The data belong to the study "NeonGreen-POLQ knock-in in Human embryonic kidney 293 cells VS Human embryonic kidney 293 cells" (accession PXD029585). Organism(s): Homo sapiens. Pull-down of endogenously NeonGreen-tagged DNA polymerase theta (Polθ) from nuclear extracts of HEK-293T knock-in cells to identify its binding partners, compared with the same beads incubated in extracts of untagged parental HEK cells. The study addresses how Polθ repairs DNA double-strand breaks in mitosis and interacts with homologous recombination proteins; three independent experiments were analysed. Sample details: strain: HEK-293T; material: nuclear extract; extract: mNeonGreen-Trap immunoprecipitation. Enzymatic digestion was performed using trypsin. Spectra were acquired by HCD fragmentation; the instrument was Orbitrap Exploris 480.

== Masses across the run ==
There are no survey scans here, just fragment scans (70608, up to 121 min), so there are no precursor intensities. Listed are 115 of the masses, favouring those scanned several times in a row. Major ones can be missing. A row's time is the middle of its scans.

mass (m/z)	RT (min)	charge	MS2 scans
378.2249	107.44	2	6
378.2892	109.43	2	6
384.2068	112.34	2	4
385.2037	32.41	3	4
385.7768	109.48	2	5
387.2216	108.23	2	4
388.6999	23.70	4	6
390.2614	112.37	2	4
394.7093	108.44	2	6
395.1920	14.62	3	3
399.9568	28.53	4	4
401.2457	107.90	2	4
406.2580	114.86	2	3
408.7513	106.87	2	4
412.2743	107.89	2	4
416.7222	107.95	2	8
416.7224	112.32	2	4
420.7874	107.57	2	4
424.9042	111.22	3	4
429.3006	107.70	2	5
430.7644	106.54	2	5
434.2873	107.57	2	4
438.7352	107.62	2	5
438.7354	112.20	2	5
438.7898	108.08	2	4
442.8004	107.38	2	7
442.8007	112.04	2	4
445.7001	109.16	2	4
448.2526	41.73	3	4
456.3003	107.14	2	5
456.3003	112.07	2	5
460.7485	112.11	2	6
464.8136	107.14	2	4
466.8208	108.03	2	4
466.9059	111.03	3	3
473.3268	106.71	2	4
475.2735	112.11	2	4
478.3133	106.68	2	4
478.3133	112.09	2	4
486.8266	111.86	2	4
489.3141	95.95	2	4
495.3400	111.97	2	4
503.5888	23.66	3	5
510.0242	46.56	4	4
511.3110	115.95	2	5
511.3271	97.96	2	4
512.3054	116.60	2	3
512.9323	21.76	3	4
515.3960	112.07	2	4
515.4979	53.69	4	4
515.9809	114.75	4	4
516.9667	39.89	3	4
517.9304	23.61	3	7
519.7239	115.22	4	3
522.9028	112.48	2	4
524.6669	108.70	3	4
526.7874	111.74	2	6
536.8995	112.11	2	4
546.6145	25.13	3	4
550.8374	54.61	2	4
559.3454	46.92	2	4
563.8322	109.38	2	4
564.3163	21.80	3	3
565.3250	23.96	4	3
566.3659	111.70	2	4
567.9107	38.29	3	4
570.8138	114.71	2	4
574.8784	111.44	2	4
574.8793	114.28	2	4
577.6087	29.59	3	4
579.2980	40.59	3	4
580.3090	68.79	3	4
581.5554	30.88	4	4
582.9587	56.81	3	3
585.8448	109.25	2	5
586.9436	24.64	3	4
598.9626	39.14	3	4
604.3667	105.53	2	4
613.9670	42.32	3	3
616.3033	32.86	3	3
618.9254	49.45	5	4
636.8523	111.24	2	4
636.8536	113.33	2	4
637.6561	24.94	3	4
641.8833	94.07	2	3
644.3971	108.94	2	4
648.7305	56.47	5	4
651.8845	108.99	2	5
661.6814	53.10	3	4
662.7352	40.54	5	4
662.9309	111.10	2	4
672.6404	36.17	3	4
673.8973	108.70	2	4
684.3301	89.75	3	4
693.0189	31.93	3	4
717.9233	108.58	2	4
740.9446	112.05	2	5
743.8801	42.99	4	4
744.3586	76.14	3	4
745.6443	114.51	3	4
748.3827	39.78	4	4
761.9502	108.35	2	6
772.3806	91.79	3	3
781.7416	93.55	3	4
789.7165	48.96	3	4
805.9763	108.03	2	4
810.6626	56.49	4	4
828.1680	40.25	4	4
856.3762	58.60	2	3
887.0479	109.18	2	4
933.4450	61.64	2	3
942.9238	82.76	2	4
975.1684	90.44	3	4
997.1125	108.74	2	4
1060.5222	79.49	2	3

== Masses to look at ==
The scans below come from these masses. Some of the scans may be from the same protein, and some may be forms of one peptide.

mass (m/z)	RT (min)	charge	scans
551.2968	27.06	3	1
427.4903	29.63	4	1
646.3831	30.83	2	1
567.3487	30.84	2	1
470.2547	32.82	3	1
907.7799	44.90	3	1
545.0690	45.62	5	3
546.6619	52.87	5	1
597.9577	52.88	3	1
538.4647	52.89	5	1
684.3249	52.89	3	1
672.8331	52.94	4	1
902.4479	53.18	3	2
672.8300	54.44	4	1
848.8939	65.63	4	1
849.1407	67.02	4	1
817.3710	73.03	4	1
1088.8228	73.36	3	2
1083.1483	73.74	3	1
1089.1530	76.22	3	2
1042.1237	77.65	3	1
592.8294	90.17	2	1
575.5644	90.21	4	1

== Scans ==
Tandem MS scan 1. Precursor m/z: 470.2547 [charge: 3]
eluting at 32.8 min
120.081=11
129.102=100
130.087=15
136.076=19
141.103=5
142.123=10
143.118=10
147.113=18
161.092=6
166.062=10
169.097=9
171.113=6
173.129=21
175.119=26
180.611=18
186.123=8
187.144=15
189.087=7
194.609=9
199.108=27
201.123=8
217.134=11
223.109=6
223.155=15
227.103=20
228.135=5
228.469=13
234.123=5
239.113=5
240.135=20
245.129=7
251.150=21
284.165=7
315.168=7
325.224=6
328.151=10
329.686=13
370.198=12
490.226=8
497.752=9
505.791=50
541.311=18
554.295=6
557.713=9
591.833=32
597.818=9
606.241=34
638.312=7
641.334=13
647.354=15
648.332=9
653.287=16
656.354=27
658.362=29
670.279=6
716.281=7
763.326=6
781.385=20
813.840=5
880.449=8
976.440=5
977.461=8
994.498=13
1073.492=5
Proposed peptide: LTSLNVKYNNDK (very strong, 99%)
Marked peaks: 147.113 -> y1, 490.226 -> y4, 653.287 -> y5, 781.385 -> y6, 880.449 -> y7, 994.498 -> y8, 497.752 -> y8++, 554.295 -> y9++, 597.818 -> y10++, 648.332 -> y11++, 129.102 -> y1-H2O, 130.087 -> y1-NH3, 977.461 -> y8-NH3, 284.165 -> b3-H2O, 187.144 -> a2, 136.076 -> Imm-Y

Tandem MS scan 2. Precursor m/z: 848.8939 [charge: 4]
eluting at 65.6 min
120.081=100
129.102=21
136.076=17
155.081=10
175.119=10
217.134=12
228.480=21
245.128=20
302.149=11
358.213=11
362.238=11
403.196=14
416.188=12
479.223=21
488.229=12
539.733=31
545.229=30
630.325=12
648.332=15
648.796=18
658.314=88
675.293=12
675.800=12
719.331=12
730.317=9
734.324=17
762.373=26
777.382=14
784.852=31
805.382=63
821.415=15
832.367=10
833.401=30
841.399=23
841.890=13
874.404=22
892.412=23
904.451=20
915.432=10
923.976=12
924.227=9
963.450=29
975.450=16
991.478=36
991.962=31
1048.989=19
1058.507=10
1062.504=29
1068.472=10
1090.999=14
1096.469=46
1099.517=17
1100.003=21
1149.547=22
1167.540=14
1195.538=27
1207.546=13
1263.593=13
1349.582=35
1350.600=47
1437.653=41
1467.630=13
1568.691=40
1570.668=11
Proposed peptide: RGSDELFSTCVTNGPFIMSSNSASAANGNDSKK (very strong, 99%)
Marked peaks: 362.238 -> y3, 648.332 -> y6, 762.373 -> y7, 833.401 -> y8, 904.451 -> y9, 302.149 -> y9+++, 991.478 -> y10, 1062.504 -> y11, 1149.547 -> y12, 1263.593 -> y13, 1437.653 -> y15, 719.331 -> y15++, 1568.691 -> y16, 784.852 -> y16++, 841.399 -> y17++, 963.450 -> y19++, 991.962 -> y20++, 1048.989 -> y21++, 1099.517 -> y22++, 416.188 -> b4, 545.229 -> b5, 658.314 -> b6, 805.382 -> b7, 403.196 -> b7++, 892.412 -> b8, 1096.469 -> b10, 1195.538 -> b11, 648.796 -> b12++, 1467.630 -> b14, 734.324 -> b14++, 129.102 -> y1-H2O, 630.325 -> y6-H2O, 1090.999 -> y22-NH3++, 874.404 -> b8-H2O, 975.450 -> b9-H2O, 488.229 -> b9-H2O++, 539.733 -> b10-H2O++, 777.382 -> a7, 1068.472 -> a10, 1167.540 -> a11, 155.081 -> GP internal, 217.134 -> PF-CO internal, 245.128 -> PF internal, 358.213 -> PFI internal, 120.081 -> Imm-F

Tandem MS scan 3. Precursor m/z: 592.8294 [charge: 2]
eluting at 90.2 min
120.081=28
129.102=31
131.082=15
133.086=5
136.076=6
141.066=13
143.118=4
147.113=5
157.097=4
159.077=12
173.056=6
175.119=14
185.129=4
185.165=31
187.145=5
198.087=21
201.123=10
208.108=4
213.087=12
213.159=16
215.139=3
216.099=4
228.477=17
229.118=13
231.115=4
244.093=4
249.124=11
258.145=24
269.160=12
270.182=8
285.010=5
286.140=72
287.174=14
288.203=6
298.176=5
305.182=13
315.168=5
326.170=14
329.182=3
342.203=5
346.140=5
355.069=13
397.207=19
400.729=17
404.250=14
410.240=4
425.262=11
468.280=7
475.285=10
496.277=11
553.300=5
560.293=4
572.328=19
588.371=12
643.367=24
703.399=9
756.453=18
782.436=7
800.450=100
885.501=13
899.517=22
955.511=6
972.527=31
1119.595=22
Proposed peptide: DGIVPDIAVGTK (very strong, 99%)
Marked peaks: 147.113 -> y1, 305.182 -> y3, 404.250 -> y4, 475.285 -> y5, 588.371 -> y6, 703.399 -> y7, 800.450 -> y8, 400.729 -> y8++, 899.517 -> y9, 173.056 -> b2, 286.140 -> b3, 129.102 -> y1-H2O, 287.174 -> y3-H2O, 782.436 -> y8-H2O, 258.145 -> a3, 270.182 -> GIV internal, 326.170 -> PDI internal, 329.182 -> AVGT internal, 397.207 -> PDIA internal, 496.277 -> PDIAV internal, 553.300 -> PDIAVG internal
Probably mixed in: GTGVLVEFSELAFHLR, 3+, precursor 592.32. Ions: 159.077 -> b2, 175.119 -> y1, 216.099 -> b3, 288.203 -> y2, 315.168 -> b4, 425.262 -> y3, 572.328 -> y4, 643.367 -> y5, 756.453 -> y6, 972.527 -> y8, 1119.595 -> y9

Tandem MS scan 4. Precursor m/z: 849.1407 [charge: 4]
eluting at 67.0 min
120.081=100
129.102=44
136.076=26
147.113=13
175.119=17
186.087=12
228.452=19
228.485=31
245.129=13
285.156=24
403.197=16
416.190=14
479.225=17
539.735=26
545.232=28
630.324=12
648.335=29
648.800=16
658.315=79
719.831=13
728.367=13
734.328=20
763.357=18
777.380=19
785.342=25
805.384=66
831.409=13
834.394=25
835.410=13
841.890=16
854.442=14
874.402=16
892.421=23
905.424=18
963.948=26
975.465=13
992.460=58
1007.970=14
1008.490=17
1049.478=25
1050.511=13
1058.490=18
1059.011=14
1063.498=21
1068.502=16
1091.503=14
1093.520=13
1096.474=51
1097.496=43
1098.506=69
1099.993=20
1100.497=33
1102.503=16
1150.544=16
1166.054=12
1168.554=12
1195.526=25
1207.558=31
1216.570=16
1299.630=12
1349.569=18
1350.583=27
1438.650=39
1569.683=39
Relative to scan 2, this peptide measures about 0.99 Da heavier. Shared peaks include scan 2's b7, b7++, b8, b10, b11, b12++, b14++ and y6. Shifted by that mass: that scan's y7 to 763.357, y8 to 834.394, y9 to 905.424, y10 to 992.460, y11 to 1063.498.
Proposed peptide: RGSDELFSTCVTNGPFIMSSNSASAAN[Deamidated]GNDSKK (very strong, 98%)
Marked peaks: 147.113 -> y1, 648.335 -> y6, 763.357 -> y7, 834.394 -> y8, 905.424 -> y9, 992.460 -> y10, 1063.498 -> y11, 1150.544 -> y12, 1438.650 -> y15, 719.831 -> y15++, 1569.683 -> y16, 785.342 -> y16++, 841.890 -> y17++, 963.948 -> y19++, 1049.478 -> y21++, 1099.993 -> y22++, 416.190 -> b4, 545.232 -> b5, 658.315 -> b6, 805.384 -> b7, 403.197 -> b7++, 892.421 -> b8, 1096.474 -> b10, 1195.526 -> b11, 648.800 -> b12++, 734.328 -> b14++, 129.102 -> y1-H2O, 630.324 -> y6-H2O, 1091.503 -> y22-NH3++, 874.402 -> b8-H2O, 975.465 -> b9-H2O, 539.735 -> b10-H2O++, 245.129 -> PF internal, 120.081 -> Imm-F, 1100.497 -> y22++ iso1

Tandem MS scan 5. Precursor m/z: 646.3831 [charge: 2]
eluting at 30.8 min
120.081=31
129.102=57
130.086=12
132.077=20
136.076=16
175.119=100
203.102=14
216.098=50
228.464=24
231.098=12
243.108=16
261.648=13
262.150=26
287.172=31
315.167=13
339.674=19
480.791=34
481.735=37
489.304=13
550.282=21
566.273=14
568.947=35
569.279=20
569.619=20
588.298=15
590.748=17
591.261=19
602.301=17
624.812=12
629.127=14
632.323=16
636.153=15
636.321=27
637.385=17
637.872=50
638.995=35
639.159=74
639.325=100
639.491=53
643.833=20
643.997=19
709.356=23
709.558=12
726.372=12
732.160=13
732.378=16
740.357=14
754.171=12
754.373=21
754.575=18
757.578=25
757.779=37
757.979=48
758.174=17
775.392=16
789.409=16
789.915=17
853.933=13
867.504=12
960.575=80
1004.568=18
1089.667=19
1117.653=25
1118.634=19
Proposed peptide: SAGVPSRVIHIR (strong, 90%)
Marked peaks: 175.119 -> y1, 489.304 -> y8++, 216.098 -> b3, 315.167 -> b4, 867.504 -> b9, 1004.568 -> b10, 1117.653 -> b11, 960.575 -> y8-NH3, 480.791 -> y8-NH3++, 287.172 -> a4, 637.385 -> parent-H2O++, 637.872 -> parent-NH3++

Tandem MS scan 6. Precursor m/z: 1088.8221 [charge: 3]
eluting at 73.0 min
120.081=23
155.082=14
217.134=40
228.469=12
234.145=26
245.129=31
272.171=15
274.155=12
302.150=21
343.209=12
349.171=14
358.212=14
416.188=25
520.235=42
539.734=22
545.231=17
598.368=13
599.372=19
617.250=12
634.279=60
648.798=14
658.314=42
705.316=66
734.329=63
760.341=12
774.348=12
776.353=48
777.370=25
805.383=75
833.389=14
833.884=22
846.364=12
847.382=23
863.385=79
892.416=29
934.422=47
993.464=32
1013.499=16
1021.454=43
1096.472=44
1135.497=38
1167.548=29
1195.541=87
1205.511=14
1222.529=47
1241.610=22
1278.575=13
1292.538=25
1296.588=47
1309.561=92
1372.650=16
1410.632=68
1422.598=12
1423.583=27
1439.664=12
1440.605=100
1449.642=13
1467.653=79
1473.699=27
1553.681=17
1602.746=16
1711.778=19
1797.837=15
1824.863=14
Against scan 2, this peptide measures about 128.10 Da lighter. Recurring here: scan 2's b6, b7, b8, b10, b11, b12++, b14 and b14++. Moved by the same mass: scan 2's y6 to 520.235 (y5 here), y7 to 634.279 (y6 here), y8 to 705.316 (y7 here), y9 to 776.353 (y8 here), y10 to 863.385 (y9 here).
Proposed peptide: RGSDELFSTCVTNGPFIMSSNSASAANGNDSK (very strong, 99%)
Marked peaks: 234.145 -> y2, 349.171 -> y3, 520.235 -> y5, 634.279 -> y6, 705.316 -> y7, 776.353 -> y8, 863.385 -> y9, 934.422 -> y10, 1021.454 -> y11, 1135.497 -> y12, 1222.529 -> y13, 1309.561 -> y14, 1440.605 -> y15, 1553.681 -> y16, 416.188 -> b4, 545.231 -> b5, 658.314 -> b6, 805.383 -> b7, 892.416 -> b8, 993.464 -> b9, 1096.472 -> b10, 1195.541 -> b11, 1296.588 -> b12, 648.798 -> b12++, 1410.632 -> b13, 1467.653 -> b14, 734.329 -> b14++, 1711.778 -> b16, 1824.863 -> b17, 617.250 -> y6-NH3, 846.364 -> y9-NH3, 1205.511 -> y13-NH3, 1292.538 -> y14-NH3, 1422.598 -> y15-H2O, 1423.583 -> y15-NH3, 539.734 -> b10-H2O++, 1278.575 -> b12-H2O, 1449.642 -> b14-H2O, 774.348 -> b15-NH3++, 847.382 -> b16-H2O++, 1167.548 -> a11, 1439.664 -> a14, 155.082 -> GP internal, 217.134 -> PF-CO internal, 245.129 -> PF internal, 302.150 -> GPF internal, 358.212 -> PFI internal, 120.081 -> Imm-F
Probably mixed in: MDTDLETMDLDQGGEALAPR, 2+, precursor 1089.49. Ions: 272.171 -> y2, 343.209 -> y3, 1013.499 -> y10, 1241.610 -> y12, 1372.650 -> y13, 1473.699 -> y14, 1602.746 -> y15

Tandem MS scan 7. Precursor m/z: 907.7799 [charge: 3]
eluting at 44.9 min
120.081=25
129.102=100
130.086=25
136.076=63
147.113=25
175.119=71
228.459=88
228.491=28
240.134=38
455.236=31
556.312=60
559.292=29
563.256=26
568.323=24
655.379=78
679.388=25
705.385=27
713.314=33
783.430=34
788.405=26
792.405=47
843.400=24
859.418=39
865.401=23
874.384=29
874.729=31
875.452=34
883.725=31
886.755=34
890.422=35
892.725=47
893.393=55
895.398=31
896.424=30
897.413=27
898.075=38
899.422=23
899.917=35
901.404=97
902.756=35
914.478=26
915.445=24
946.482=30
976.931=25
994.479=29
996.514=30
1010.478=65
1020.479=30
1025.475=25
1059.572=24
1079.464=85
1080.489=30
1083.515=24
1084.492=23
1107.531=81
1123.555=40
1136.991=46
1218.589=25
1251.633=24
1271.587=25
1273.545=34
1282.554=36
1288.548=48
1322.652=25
Proposed peptide: KENALVQMADGNQAQLAM[Oxidation]SHLNGHK (very strong, 99%)
Marked peaks: 147.113 -> y1, 455.236 -> y4, 568.323 -> y5, 705.385 -> y6, 792.405 -> y7, 1010.478 -> y9, 1123.555 -> y10, 1251.633 -> y11, 1322.652 -> y12, 1083.515 -> y20++, 556.312 -> b5, 655.379 -> b6, 783.430 -> b7, 914.478 -> b8, 1271.587 -> b12, 129.102 -> y1-H2O, 130.086 -> y1-NH3, 875.452 -> y8-CH4SO, 946.482 -> y9-CH4SO, 1059.572 -> y10-CH4SO, 1025.475 -> y19-NH3++, 240.134 -> b2-H2O

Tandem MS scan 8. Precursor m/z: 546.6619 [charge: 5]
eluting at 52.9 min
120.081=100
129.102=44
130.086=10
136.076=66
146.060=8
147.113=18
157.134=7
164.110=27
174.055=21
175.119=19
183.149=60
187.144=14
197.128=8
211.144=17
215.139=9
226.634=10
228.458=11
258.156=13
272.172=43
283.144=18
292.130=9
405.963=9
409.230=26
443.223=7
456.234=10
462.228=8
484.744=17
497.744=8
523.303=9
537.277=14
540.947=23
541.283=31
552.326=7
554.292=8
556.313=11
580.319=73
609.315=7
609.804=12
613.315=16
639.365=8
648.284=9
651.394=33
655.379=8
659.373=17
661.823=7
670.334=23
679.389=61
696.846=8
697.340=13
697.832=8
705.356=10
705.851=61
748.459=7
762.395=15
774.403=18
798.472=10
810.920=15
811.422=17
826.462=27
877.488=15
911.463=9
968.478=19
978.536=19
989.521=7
Proposed peptide: KENALVQMADGNQAQLAMSHLNGHK with an aluminium ion in place of three protons (+23.958 Da); the site is not settled (weak, 40%)
Marked peaks: 147.113 -> y1, 462.228 -> y8++, 497.744 -> y9++, 554.292 -> y10++, 443.223 -> b4, 556.313 -> b5, 655.379 -> b6, 648.284 -> b12++, 129.102 -> y1-H2O, 130.086 -> y1-NH3, 774.403 -> y7-H2O, 609.315 -> y11-H2O++, 609.804 -> y11-NH3++, 968.478 -> b9-NH3, 484.744 -> b9-NH3++

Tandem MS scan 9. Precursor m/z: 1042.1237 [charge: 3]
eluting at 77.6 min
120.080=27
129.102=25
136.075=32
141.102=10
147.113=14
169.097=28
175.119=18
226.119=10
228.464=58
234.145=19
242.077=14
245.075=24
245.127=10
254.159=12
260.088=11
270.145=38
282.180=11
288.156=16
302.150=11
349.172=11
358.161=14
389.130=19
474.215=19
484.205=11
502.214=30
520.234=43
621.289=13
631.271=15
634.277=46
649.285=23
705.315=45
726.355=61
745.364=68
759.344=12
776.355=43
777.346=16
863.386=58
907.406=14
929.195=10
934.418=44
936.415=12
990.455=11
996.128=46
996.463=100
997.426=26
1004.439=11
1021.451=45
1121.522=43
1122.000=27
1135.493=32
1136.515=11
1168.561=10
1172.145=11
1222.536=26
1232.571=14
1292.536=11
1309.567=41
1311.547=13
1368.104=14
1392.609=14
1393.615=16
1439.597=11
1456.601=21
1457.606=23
Against scan 6, the neutral mass is about 140.10 Da lighter. Shared peaks include that scan's y7, y8, y9, y10, y11, y12, y13 and y14.
Proposed peptide: GSDELFSTCVTNGPFIM[Oxidation]SSNSASAANGNDSK (very strong, 99%)
Marked peaks: 147.113 -> y1, 234.145 -> y2, 349.172 -> y3, 520.234 -> y5, 634.277 -> y6, 705.315 -> y7, 776.355 -> y8, 863.386 -> y9, 934.418 -> y10, 1021.451 -> y11, 1135.493 -> y12, 1222.536 -> y13, 1309.567 -> y14, 1456.601 -> y15, 907.406 -> y18++, 260.088 -> b3, 389.130 -> b4, 502.214 -> b5, 649.285 -> b6, 1311.547 -> b13, 129.102 -> y1-H2O, 1004.439 -> y11-NH3, 1292.536 -> y14-NH3, 242.077 -> b3-H2O, 484.205 -> b5-H2O, 631.271 -> b6-H2O, 621.289 -> a6, 245.075 -> DE internal, 245.127 -> PF internal, 302.150 -> GPF internal, 358.161 -> DEL internal, 120.080 -> Imm-F, 1457.606 -> y15 iso1

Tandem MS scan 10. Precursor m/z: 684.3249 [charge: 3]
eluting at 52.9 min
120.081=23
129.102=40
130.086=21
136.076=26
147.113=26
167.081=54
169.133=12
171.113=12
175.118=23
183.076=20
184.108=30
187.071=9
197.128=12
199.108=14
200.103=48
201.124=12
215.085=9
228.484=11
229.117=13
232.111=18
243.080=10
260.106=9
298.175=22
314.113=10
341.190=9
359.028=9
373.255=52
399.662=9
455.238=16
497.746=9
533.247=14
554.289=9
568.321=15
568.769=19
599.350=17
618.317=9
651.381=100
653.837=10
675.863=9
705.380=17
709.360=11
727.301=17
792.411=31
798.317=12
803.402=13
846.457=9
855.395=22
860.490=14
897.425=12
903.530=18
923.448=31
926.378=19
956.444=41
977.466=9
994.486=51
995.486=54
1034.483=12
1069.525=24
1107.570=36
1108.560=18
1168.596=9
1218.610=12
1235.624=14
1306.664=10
Relative to scan 7, the neutral mass is about 670.37 Da lighter. Shared peaks include that scan's y1, y4, y5, y6 and y7.
Proposed peptide: QMADGNQAQLAMSHLNGHK (very strong, 99%)
Marked peaks: 147.113 -> y1, 341.190 -> y3, 455.238 -> y4, 568.321 -> y5, 705.380 -> y6, 792.411 -> y7, 923.448 -> y8, 994.486 -> y9, 497.746 -> y9++, 1107.570 -> y10, 554.289 -> y10++, 1235.624 -> y11, 618.317 -> y11++, 1306.664 -> y12, 653.837 -> y12++, 803.402 -> y15++, 260.106 -> b2, 129.102 -> y1-H2O, 130.086 -> y1-NH3, 977.466 -> y9-NH3, 1218.610 -> y11-NH3, 709.360 -> y13-NH3++, 243.080 -> b2-NH3, 314.113 -> b3-NH3, 798.317 -> b8-H2O, 926.378 -> b9-H2O, 232.111 -> a2, 995.486 -> y9 iso1

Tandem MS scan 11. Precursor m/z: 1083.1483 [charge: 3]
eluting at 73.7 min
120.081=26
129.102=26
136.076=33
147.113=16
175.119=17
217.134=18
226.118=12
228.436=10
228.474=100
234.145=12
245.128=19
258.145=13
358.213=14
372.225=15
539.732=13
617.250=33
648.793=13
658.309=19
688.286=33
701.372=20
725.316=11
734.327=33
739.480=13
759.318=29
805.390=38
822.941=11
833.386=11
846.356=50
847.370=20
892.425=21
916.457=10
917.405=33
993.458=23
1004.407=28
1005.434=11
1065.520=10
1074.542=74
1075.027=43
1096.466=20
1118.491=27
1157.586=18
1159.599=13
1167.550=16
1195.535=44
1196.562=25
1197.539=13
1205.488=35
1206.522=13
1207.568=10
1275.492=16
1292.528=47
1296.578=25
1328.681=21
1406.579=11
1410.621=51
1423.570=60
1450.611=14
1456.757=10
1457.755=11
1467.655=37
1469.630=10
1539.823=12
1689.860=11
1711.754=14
Proposed peptide: RGSDELFSTCVTNGPFIMSSNSASAAN[Ammonia-loss]GNDSK (very weak, 35%); else RGSDELFSTCVTNGPFIMSSNSASAANGN[Ammonia-loss]DSK (very weak, 35%)
Marked peaks, assuming the first: 147.113 -> y1, 234.145 -> y2, 617.250 -> y6, 688.286 -> y7, 759.318 -> y8, 846.356 -> y9, 917.405 -> y10, 1205.488 -> y13, 1292.528 -> y14, 1423.570 -> y15, 658.309 -> b6, 805.390 -> b7, 892.425 -> b8, 993.458 -> b9, 1096.466 -> b10, 1195.535 -> b11, 1296.578 -> b12, 648.793 -> b12++, 1410.621 -> b13, 1467.655 -> b14, 734.327 -> b14++, 1711.754 -> b16, 129.102 -> y1-H2O, 1275.492 -> y14-NH3, 539.732 -> b10-H2O++, 1450.611 -> b14-NH3, 725.316 -> b14-H2O++, 847.370 -> b16-H2O++, 217.134 -> PF-CO internal, 245.128 -> PF internal, 358.213 -> PFI internal, 120.081 -> Imm-F

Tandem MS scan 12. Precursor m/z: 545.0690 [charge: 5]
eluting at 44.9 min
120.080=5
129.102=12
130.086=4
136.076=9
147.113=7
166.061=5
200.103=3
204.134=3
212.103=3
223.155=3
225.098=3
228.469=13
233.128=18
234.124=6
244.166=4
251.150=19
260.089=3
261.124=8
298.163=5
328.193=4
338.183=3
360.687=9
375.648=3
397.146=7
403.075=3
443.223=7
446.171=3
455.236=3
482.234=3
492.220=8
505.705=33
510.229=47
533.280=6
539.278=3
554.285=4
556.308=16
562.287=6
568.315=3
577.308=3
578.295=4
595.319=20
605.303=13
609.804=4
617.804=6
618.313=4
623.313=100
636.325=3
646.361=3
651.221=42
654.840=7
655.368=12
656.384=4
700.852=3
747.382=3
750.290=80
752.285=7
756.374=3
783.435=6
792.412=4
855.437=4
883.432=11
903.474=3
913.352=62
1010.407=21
Same neutral mass as scan 7, at another charge and at about the same time. The peaks in common include that scan's b5, b6, b7, y1, y4, y5 and y7.
Proposed peptide: KENALVQMADGNQAQLAM[Oxidation]SHLNGHK (moderate, 70%); else KENALVQM[Oxidation]ADGNQAQLAMSHLNGHK (very weak, 20%)
Marked peaks, assuming the first: 147.113 -> y1, 455.236 -> y4, 568.315 -> y5, 792.412 -> y7, 562.287 -> y10++, 443.223 -> b4, 556.308 -> b5, 655.368 -> b6, 328.193 -> b6++, 783.435 -> b7, 756.374 -> b21+++, 129.102 -> y1-H2O, 130.086 -> y1-NH3, 617.804 -> y11-NH3++, 539.278 -> b5-NH3, 883.432 -> b17-NH3++

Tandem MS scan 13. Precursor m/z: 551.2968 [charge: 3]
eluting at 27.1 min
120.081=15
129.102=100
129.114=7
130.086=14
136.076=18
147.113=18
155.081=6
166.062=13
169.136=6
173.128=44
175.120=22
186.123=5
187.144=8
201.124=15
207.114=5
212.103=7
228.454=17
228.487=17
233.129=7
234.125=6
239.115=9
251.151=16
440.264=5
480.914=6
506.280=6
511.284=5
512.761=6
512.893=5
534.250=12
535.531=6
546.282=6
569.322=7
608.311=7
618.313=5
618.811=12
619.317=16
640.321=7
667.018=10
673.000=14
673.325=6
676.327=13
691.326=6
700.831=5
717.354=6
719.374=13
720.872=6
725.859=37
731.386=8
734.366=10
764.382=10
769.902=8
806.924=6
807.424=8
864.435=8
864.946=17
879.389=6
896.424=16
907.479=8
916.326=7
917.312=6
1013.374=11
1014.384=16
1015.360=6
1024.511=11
Against scan 1, this peptide measures about 243.13 Da heavier. Shifted by that mass, divided by the ion's charge: scan 1's y5 to 896.424 (y7 here), y6 to 1024.511 (y8 here), y10++ to 719.374 (y12++ here), y11++ to 769.902 (y13++ here).
Proposed peptide: LTSLNVKYNNDKSR (strong, 90%)
Marked peaks: 175.120 -> y1, 619.317 -> y5, 896.424 -> y7, 1024.511 -> y8, 512.761 -> y8++, 719.374 -> y12++, 769.902 -> y13++, 879.389 -> y7-NH3, 511.284 -> b5-H2O, 187.144 -> a2, 129.114 -> Imm-R, 136.076 -> Imm-Y

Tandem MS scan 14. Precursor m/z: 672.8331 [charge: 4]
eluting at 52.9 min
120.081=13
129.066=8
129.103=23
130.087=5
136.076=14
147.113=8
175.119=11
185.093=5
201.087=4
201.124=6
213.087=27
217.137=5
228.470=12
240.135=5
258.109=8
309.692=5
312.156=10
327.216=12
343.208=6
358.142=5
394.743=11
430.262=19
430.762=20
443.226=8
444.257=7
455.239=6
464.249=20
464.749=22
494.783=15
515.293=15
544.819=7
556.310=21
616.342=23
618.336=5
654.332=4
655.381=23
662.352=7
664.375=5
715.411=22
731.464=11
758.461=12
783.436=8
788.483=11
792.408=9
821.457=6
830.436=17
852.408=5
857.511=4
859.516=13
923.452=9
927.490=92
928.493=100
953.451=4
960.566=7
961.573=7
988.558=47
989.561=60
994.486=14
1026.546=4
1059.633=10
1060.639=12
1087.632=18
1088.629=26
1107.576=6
Proposed peptide: KENALVQMADGN[Ammonia-loss]QAQLAMSHLNGHK (very weak, 15%); else KENALVQMADGNQ[Ammonia-loss]AQLAMSHLNGHK (very weak, 15%); else KENALVQMADGNQAQ[Ammonia-loss]LAMSHLNGHK (very weak, 10%)
Marked peaks, assuming the first: 147.113 -> y1, 455.239 -> y4, 792.408 -> y7, 923.452 -> y8, 994.486 -> y9, 1107.576 -> y10, 852.408 -> y16++, 953.451 -> y18++, 443.226 -> b4, 556.310 -> b5, 655.381 -> b6, 783.436 -> b7, 129.103 -> y1-H2O, 130.087 -> y1-NH3, 240.135 -> b2-H2O

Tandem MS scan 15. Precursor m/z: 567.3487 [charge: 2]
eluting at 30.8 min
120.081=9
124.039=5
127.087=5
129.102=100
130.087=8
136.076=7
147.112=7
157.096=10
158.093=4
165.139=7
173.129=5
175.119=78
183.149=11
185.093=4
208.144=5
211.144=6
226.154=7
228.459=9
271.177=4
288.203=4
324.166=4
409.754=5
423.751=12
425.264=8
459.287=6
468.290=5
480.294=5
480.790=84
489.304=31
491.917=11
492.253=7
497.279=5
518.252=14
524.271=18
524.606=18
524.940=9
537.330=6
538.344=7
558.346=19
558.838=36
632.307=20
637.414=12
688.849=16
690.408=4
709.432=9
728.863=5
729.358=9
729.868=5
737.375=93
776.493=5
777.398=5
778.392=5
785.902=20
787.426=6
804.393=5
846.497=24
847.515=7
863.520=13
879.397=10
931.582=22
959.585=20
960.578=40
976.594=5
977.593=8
Against scan 5, the neutral mass is about 158.07 Da lighter. Shared peaks include that scan's y1 and y8++. Shifted by that mass: scan 5's b4 to 157.096 (b2 here), b9 to 709.432 (b7 here), b10 to 846.497 (b8 here), b11 to 959.585 (b9 here).
Proposed peptide: GVPSRVIHIR (very strong, 99%)
Marked peaks: 175.119 -> y1, 288.203 -> y2, 425.264 -> y3, 538.344 -> y4, 637.414 -> y5, 977.593 -> y8, 489.304 -> y8++, 157.096 -> b2, 497.279 -> b5, 709.432 -> b7, 846.497 -> b8, 423.751 -> b8++, 959.585 -> b9, 480.294 -> b9++, 158.093 -> y1-NH3, 271.177 -> y2-NH3, 776.493 -> y6-NH3, 863.520 -> y7-NH3, 960.578 -> y8-NH3, 480.790 -> y8-NH3++, 129.102 -> a2, 226.154 -> a3, 931.582 -> a9, 558.346 -> parent-H2O++, 558.838 -> parent-NH3++, 185.093 -> PS internal, 690.408 -> PSRVIH internal

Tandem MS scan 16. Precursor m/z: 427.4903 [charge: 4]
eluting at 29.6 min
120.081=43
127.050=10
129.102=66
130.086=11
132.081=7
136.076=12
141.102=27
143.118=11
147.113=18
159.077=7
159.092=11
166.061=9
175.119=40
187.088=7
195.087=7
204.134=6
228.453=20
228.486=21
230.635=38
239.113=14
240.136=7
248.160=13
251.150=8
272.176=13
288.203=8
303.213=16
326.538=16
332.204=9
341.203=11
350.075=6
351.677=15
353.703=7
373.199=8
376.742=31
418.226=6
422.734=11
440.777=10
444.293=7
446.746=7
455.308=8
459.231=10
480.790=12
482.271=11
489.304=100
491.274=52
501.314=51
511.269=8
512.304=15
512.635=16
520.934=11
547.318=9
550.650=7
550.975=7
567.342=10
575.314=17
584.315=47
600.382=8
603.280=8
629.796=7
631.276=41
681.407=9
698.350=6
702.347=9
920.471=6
Relative to scan 5, this peptide measures about 415.18 Da heavier. The peaks in common include that scan's y1 and y8++. Shifted by that mass: that scan's b3 to 631.276 (b7 here).
Proposed peptide: GDSRSAGVPSRVIHIR (very strong, 99%)
Marked peaks: 175.119 -> y1, 288.203 -> y2, 440.777 -> y7++, 489.304 -> y8++, 326.538 -> y8+++, 512.304 -> y14+++, 550.650 -> y15+++, 631.276 -> b7, 480.790 -> y8-NH3++, 512.635 -> y14+++ iso1
Probably mixed in: GLRKPEVGGVIR, 3+, precursor 427.60. Ions: 444.293 -> y4, 455.308 -> b4, 501.314 -> y5, 600.382 -> y6, 681.407 -> b6

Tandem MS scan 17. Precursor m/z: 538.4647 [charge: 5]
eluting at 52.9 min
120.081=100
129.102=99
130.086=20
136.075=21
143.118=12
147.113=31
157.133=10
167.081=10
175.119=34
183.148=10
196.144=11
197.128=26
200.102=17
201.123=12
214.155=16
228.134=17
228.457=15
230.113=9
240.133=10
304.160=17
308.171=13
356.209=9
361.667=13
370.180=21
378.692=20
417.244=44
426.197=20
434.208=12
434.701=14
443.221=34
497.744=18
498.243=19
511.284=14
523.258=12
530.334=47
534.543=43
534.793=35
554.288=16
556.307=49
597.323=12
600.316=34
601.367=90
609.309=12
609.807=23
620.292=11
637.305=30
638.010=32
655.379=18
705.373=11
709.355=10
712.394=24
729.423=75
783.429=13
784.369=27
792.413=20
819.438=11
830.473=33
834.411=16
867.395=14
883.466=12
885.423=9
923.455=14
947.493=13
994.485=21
Compared with scan 7, this peptide measures about 33.03 Da lighter. Recurring here: scan 7's b5, b6, b7, y1, y6 and y7.
Proposed peptide: KENALVQMADGNQAQ[Ammonia-loss]LAMSHLNGHK (weak, 55%); else KENALVQMADGNQ[Ammonia-loss]AQLAMSHLNGHK (very weak, 15%)
Marked peaks, assuming the first: 147.113 -> y1, 705.373 -> y6, 792.413 -> y7, 923.455 -> y8, 994.485 -> y9, 497.744 -> y9++, 554.288 -> y10++, 609.807 -> y11++, 709.355 -> y13++, 443.221 -> b4, 556.307 -> b5, 655.379 -> b6, 783.429 -> b7, 129.102 -> y1-H2O, 130.086 -> y1-NH3, 240.133 -> b2-H2O, 426.197 -> b4-NH3, 498.243 -> y9++ iso1

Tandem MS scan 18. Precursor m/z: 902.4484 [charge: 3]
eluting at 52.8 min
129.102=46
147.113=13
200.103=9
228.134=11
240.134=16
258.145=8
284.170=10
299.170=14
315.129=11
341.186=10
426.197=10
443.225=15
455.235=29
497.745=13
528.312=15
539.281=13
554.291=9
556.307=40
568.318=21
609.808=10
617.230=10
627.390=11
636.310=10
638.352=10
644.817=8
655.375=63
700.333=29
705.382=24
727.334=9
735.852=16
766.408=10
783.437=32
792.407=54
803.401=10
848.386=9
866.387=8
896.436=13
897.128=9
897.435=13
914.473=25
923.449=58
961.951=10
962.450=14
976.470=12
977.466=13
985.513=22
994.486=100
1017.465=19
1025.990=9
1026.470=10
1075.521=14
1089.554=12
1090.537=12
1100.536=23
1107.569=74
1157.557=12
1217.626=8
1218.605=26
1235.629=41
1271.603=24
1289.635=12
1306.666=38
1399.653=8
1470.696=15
Against scan 7, the neutral mass is about 15.99 Da lighter. Shared peaks include scan 7's b7, b8, b12, y1, y4, y5, y6 and y7. Shifted by that mass, divided by the ion's charge: scan 7's y9 to 994.486, y10 to 1107.569, y11 to 1235.629, y12 to 1306.666, y20++ to 1075.521.
Proposed peptide: KENALVQMADGNQAQLAMSHLNGHK (very strong, 99%)
Marked peaks: 147.113 -> y1, 284.170 -> y2, 455.235 -> y4, 568.318 -> y5, 705.382 -> y6, 792.407 -> y7, 923.449 -> y8, 994.486 -> y9, 497.745 -> y9++, 1107.569 -> y10, 554.291 -> y10++, 1235.629 -> y11, 1306.666 -> y12, 803.401 -> y15++, 896.436 -> y17++, 961.951 -> y18++, 1075.521 -> y20++, 258.145 -> b2, 443.225 -> b4, 556.307 -> b5, 655.375 -> b6, 783.437 -> b7, 914.473 -> b8, 985.513 -> b9, 1100.536 -> b10, 1157.557 -> b11, 1271.603 -> b12, 636.310 -> b12++, 1399.653 -> b13, 700.333 -> b13++, 1470.696 -> b14, 735.852 -> b14++, 129.102 -> y1-H2O, 976.470 -> y9-H2O, 977.466 -> y9-NH3, 1089.554 -> y10-H2O, 1090.537 -> y10-NH3, 1217.626 -> y11-H2O, 1218.605 -> y11-NH3, 609.808 -> y11-NH3++, 1289.635 -> y12-NH3, 1017.465 -> y19-NH3++, 240.134 -> b2-H2O, 426.197 -> b4-NH3, 539.281 -> b5-NH3, 638.352 -> b6-NH3, 766.408 -> b7-NH3, 727.334 -> b14-NH3++, 528.312 -> a5, 200.103 -> QA internal, 228.134 -> VQ internal, 299.170 -> NAL internal, 315.129 -> ENA internal, 962.450 -> y18++ iso1

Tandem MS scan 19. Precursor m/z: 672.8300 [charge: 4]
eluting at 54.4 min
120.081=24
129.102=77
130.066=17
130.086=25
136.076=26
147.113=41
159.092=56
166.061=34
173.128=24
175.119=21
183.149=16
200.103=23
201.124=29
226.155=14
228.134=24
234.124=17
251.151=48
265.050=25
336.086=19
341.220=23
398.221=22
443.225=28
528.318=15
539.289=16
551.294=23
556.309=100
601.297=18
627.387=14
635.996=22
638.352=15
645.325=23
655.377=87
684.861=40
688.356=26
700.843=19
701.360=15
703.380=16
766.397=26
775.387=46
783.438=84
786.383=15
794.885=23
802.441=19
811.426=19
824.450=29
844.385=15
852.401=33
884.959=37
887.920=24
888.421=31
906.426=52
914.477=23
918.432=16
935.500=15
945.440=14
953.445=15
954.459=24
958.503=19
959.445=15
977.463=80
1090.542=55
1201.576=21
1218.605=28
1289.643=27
Compared with scan 18, the neutral mass is about 17.03 Da lighter. The peaks in common include scan 18's b4, b5, b6, b7, b8 and y1. Shifted by that mass: that scan's y5 to 551.294, y6 to 688.356, y7 to 775.387, y8 to 906.426, y9 to 977.463.
Proposed peptide: KENALVQMADGNQAQLAMSHLN[Ammonia-loss]GHK (moderate, 70%)
Marked peaks: 147.113 -> y1, 551.294 -> y5, 688.356 -> y6, 775.387 -> y7, 906.426 -> y8, 977.463 -> y9, 1090.542 -> y10, 1218.605 -> y11, 1289.643 -> y12, 645.325 -> y12++, 794.885 -> y15++, 852.401 -> y16++, 887.920 -> y17++, 953.445 -> y18++, 443.225 -> b4, 556.309 -> b5, 655.377 -> b6, 783.438 -> b7, 914.477 -> b8, 129.102 -> y1-H2O, 130.086 -> y1-NH3, 888.421 -> y8-H2O, 959.445 -> y9-H2O, 1201.576 -> y11-NH3, 601.297 -> y11-NH3++, 700.843 -> y13-NH3++, 539.289 -> b5-NH3, 638.352 -> b6-NH3, 528.318 -> a5, 627.387 -> a6, 200.103 -> QA internal, 228.134 -> VQ internal, 251.151 -> HL internal, 341.220 -> LVQ internal

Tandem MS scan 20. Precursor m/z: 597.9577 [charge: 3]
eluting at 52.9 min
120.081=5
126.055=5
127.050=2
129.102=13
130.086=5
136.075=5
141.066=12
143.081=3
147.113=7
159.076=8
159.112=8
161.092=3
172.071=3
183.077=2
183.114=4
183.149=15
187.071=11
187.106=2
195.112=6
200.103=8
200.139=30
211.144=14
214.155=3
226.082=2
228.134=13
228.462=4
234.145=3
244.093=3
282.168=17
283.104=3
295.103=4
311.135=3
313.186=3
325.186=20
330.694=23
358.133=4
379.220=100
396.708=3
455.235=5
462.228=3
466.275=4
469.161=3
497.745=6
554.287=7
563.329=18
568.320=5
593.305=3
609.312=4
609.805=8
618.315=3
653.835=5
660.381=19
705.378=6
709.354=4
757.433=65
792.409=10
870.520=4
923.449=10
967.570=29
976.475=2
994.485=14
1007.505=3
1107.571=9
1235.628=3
Relative to scan 10, the neutral mass is about 259.10 Da lighter. The peaks in common include that scan's y8, y9, y9++, y10, y10++, y11, y11++ and y12++.
Proposed peptide: ADGNQAQLAMSHLNGHK (very strong, 99%)
Marked peaks: 147.113 -> y1, 455.235 -> y4, 568.320 -> y5, 705.378 -> y6, 792.409 -> y7, 396.708 -> y7++, 923.449 -> y8, 462.228 -> y8++, 994.485 -> y9, 497.745 -> y9++, 1107.571 -> y10, 554.287 -> y10++, 1235.628 -> y11, 618.315 -> y11++, 653.835 -> y12++, 187.071 -> b2, 244.093 -> b3, 358.133 -> b4, 129.102 -> y1-H2O, 130.086 -> y1-NH3, 976.475 -> y9-H2O, 609.312 -> y11-H2O++, 609.805 -> y11-NH3++, 709.354 -> y13-NH3++, 226.082 -> b3-H2O, 469.161 -> b5-NH3, 159.076 -> a2, 313.186 -> AQL internal

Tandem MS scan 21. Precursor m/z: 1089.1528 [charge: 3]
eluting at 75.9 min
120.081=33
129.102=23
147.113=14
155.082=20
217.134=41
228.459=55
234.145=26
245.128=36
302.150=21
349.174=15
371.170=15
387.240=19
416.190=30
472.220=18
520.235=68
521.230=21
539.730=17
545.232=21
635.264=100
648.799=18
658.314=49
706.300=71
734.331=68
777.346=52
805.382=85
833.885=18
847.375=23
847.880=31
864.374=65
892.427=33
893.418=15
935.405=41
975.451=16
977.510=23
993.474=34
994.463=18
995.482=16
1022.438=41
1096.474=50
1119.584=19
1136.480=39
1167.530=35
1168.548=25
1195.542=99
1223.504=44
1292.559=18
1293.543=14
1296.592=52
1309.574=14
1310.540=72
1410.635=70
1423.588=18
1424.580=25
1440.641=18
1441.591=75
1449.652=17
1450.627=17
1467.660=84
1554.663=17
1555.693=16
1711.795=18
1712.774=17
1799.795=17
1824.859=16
Against scan 6, this peptide measures about 0.99 Da heavier. Recurring here: scan 6's b13, b14, b14++, b16, b17, y2, y3 and y5. Moved by the same mass: scan 6's y6 to 635.264, y7 to 706.300, y8 to 777.346, y9 to 864.374, y10 to 935.405.
Proposed peptide: RGSDELFSTCVTNGPFIMSSNSASAAN[Deamidated]GNDSK (strong, 95%)
Marked peaks: 147.113 -> y1, 234.145 -> y2, 349.174 -> y3, 520.235 -> y5, 635.264 -> y6, 706.300 -> y7, 777.346 -> y8, 864.374 -> y9, 935.405 -> y10, 1022.438 -> y11, 1136.480 -> y12, 1223.504 -> y13, 1310.540 -> y14, 1441.591 -> y15, 1554.663 -> y16, 416.190 -> b4, 545.232 -> b5, 658.314 -> b6, 805.382 -> b7, 892.427 -> b8, 993.474 -> b9, 1096.474 -> b10, 1195.542 -> b11, 1296.592 -> b12, 648.799 -> b12++, 1410.635 -> b13, 1467.660 -> b14, 734.331 -> b14++, 1711.795 -> b16, 1824.859 -> b17, 129.102 -> y1-H2O, 1423.588 -> y15-H2O, 975.451 -> b9-H2O, 539.730 -> b10-H2O++, 1449.652 -> b14-H2O, 1450.627 -> b14-NH3, 847.375 -> b16-H2O++, 847.880 -> b16-NH3++, 155.082 -> GP internal, 217.134 -> PF-CO internal, 245.128 -> PF internal, 302.150 -> GPF internal, 120.081 -> Imm-F, 1424.580 -> y15-H2O iso1

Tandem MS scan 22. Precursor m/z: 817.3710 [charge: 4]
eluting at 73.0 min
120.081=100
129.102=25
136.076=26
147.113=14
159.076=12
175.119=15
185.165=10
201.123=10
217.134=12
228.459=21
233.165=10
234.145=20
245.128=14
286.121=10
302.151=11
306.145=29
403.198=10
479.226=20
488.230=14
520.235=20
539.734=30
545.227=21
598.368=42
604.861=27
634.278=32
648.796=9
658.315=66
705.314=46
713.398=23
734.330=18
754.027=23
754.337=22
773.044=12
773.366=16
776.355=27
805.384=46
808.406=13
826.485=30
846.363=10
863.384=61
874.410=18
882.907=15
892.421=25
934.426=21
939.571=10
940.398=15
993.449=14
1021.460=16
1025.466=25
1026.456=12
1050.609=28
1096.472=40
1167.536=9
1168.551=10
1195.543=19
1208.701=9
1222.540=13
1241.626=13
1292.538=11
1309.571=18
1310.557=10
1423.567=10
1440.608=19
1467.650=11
Proposed peptide: RGSDELFSTCVTNGPFIMSSNSASAANGNDSK selected as M+2 (very strong, 99%)
Marked peaks: 147.113 -> y1, 234.145 -> y2, 520.235 -> y5, 634.278 -> y6, 705.314 -> y7, 776.355 -> y8, 863.384 -> y9, 934.426 -> y10, 1021.460 -> y11, 1222.540 -> y13, 1309.571 -> y14, 1440.608 -> y15, 545.227 -> b5, 658.315 -> b6, 805.384 -> b7, 403.198 -> b7++, 892.421 -> b8, 993.449 -> b9, 1096.472 -> b10, 1195.543 -> b11, 648.796 -> b12++, 1467.650 -> b14, 734.330 -> b14++, 129.102 -> y1-H2O, 846.363 -> y9-NH3, 1292.538 -> y14-NH3, 1423.567 -> y15-NH3, 1026.456 -> y21-H2O++, 874.410 -> b8-H2O, 488.230 -> b9-H2O++, 539.734 -> b10-H2O++, 159.076 -> SA internal, 201.123 -> VT internal, 217.134 -> PF-CO internal, 245.128 -> PF internal, 302.151 -> GPF internal, 120.081 -> Imm-F

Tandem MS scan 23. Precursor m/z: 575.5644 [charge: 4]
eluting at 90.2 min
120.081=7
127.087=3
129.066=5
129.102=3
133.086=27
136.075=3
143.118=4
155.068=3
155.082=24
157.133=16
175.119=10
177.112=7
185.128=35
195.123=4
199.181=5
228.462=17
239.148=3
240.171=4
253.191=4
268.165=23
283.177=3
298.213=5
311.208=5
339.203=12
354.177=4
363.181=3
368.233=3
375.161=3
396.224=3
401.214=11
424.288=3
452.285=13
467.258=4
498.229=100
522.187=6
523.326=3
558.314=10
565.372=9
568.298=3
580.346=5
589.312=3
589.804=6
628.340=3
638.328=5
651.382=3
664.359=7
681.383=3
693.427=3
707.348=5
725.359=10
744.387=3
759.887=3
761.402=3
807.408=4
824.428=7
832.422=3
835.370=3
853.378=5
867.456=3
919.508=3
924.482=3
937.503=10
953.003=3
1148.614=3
Proposed peptide: no confident match

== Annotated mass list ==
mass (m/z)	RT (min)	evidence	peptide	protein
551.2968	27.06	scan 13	LTSLNVKYNNDKSR	PTBP1 (or a close relative)
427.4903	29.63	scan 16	GDSRSAGVPSRVIHIR	PTBP1
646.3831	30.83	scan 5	SAGVPSRVIHIR	PTBP1
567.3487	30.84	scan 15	GVPSRVIHIR	PTBP1
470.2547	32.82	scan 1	LTSLNVKYNNDK	PTBP1 (or a close relative)
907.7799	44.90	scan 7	KENALVQMADGNQAQLAM[Oxidation]SHLNGHK	PTBP1
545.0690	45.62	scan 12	KENALVQMADGNQAQLAM[Oxidation]SHLNGHK (site uncertain)	PTBP1
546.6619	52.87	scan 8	KENALVQMADGNQAQLAMSHLNGHK, carrying an aluminium ion in place of three protons (+23.958 Da) at an undetermined site (only a guess)	PTBP1, if the peptide is right
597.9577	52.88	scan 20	ADGNQAQLAMSHLNGHK	PTBP1
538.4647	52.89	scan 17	KENALVQMADGNQAQ[Ammonia-loss]LAMSHLNGHK (uncertain)	PTBP1, if the peptide is right
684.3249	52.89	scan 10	QMADGNQAQLAMSHLNGHK	PTBP1
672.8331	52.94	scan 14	KENALVQMADGN[Ammonia-loss]QAQLAMSHLNGHK (only a guess)	PTBP1, if the peptide is right
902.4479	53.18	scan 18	KENALVQMADGNQAQLAMSHLNGHK	PTBP1
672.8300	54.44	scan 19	KENALVQMADGNQAQLAMSHLN[Ammonia-loss]GHK (uncertain)	PTBP1, if the peptide is right
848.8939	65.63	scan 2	RGSDELFSTCVTNGPFIMSSNSASAANGNDSKK	PTBP1
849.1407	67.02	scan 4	RGSDELFSTCVTNGPFIMSSNSASAAN[Deamidated]GNDSKK	PTBP1
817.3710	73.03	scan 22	RGSDELFSTCVTNGPFIMSSNSASAANGNDSK selected as M+2	PTBP1
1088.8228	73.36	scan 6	RGSDELFSTCVTNGPFIMSSNSASAANGNDSK	PTBP1
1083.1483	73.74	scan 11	RGSDELFSTCVTNGPFIMSSNSASAAN[Ammonia-loss]GNDSK (only a guess)	PTBP1, if the peptide is right
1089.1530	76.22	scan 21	RGSDELFSTCVTNGPFIMSSNSASAAN[Deamidated]GNDSK	PTBP1
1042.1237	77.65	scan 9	GSDELFSTCVTNGPFIM[Oxidation]SSNSASAANGNDSK	PTBP1
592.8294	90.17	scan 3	DGIVPDIAVGTK	PTBP1
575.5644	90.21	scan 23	unassigned	-

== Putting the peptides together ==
- Scans 1, 2, 3, 4, 5, 6, 7, 9, 10, 12, 13, 15, 16, 18, 20, 21 and 22: 12 peptides of Polypyrimidine tract-binding protein 1 (PTBP1, P26599). These scans cover residues 2-46, 49-64, 260-273 and 400-424 of its 557 residues. 2 of the peptides could also come from a close relative. Scans 8, 11, 14, 17 and 19 may belong here too.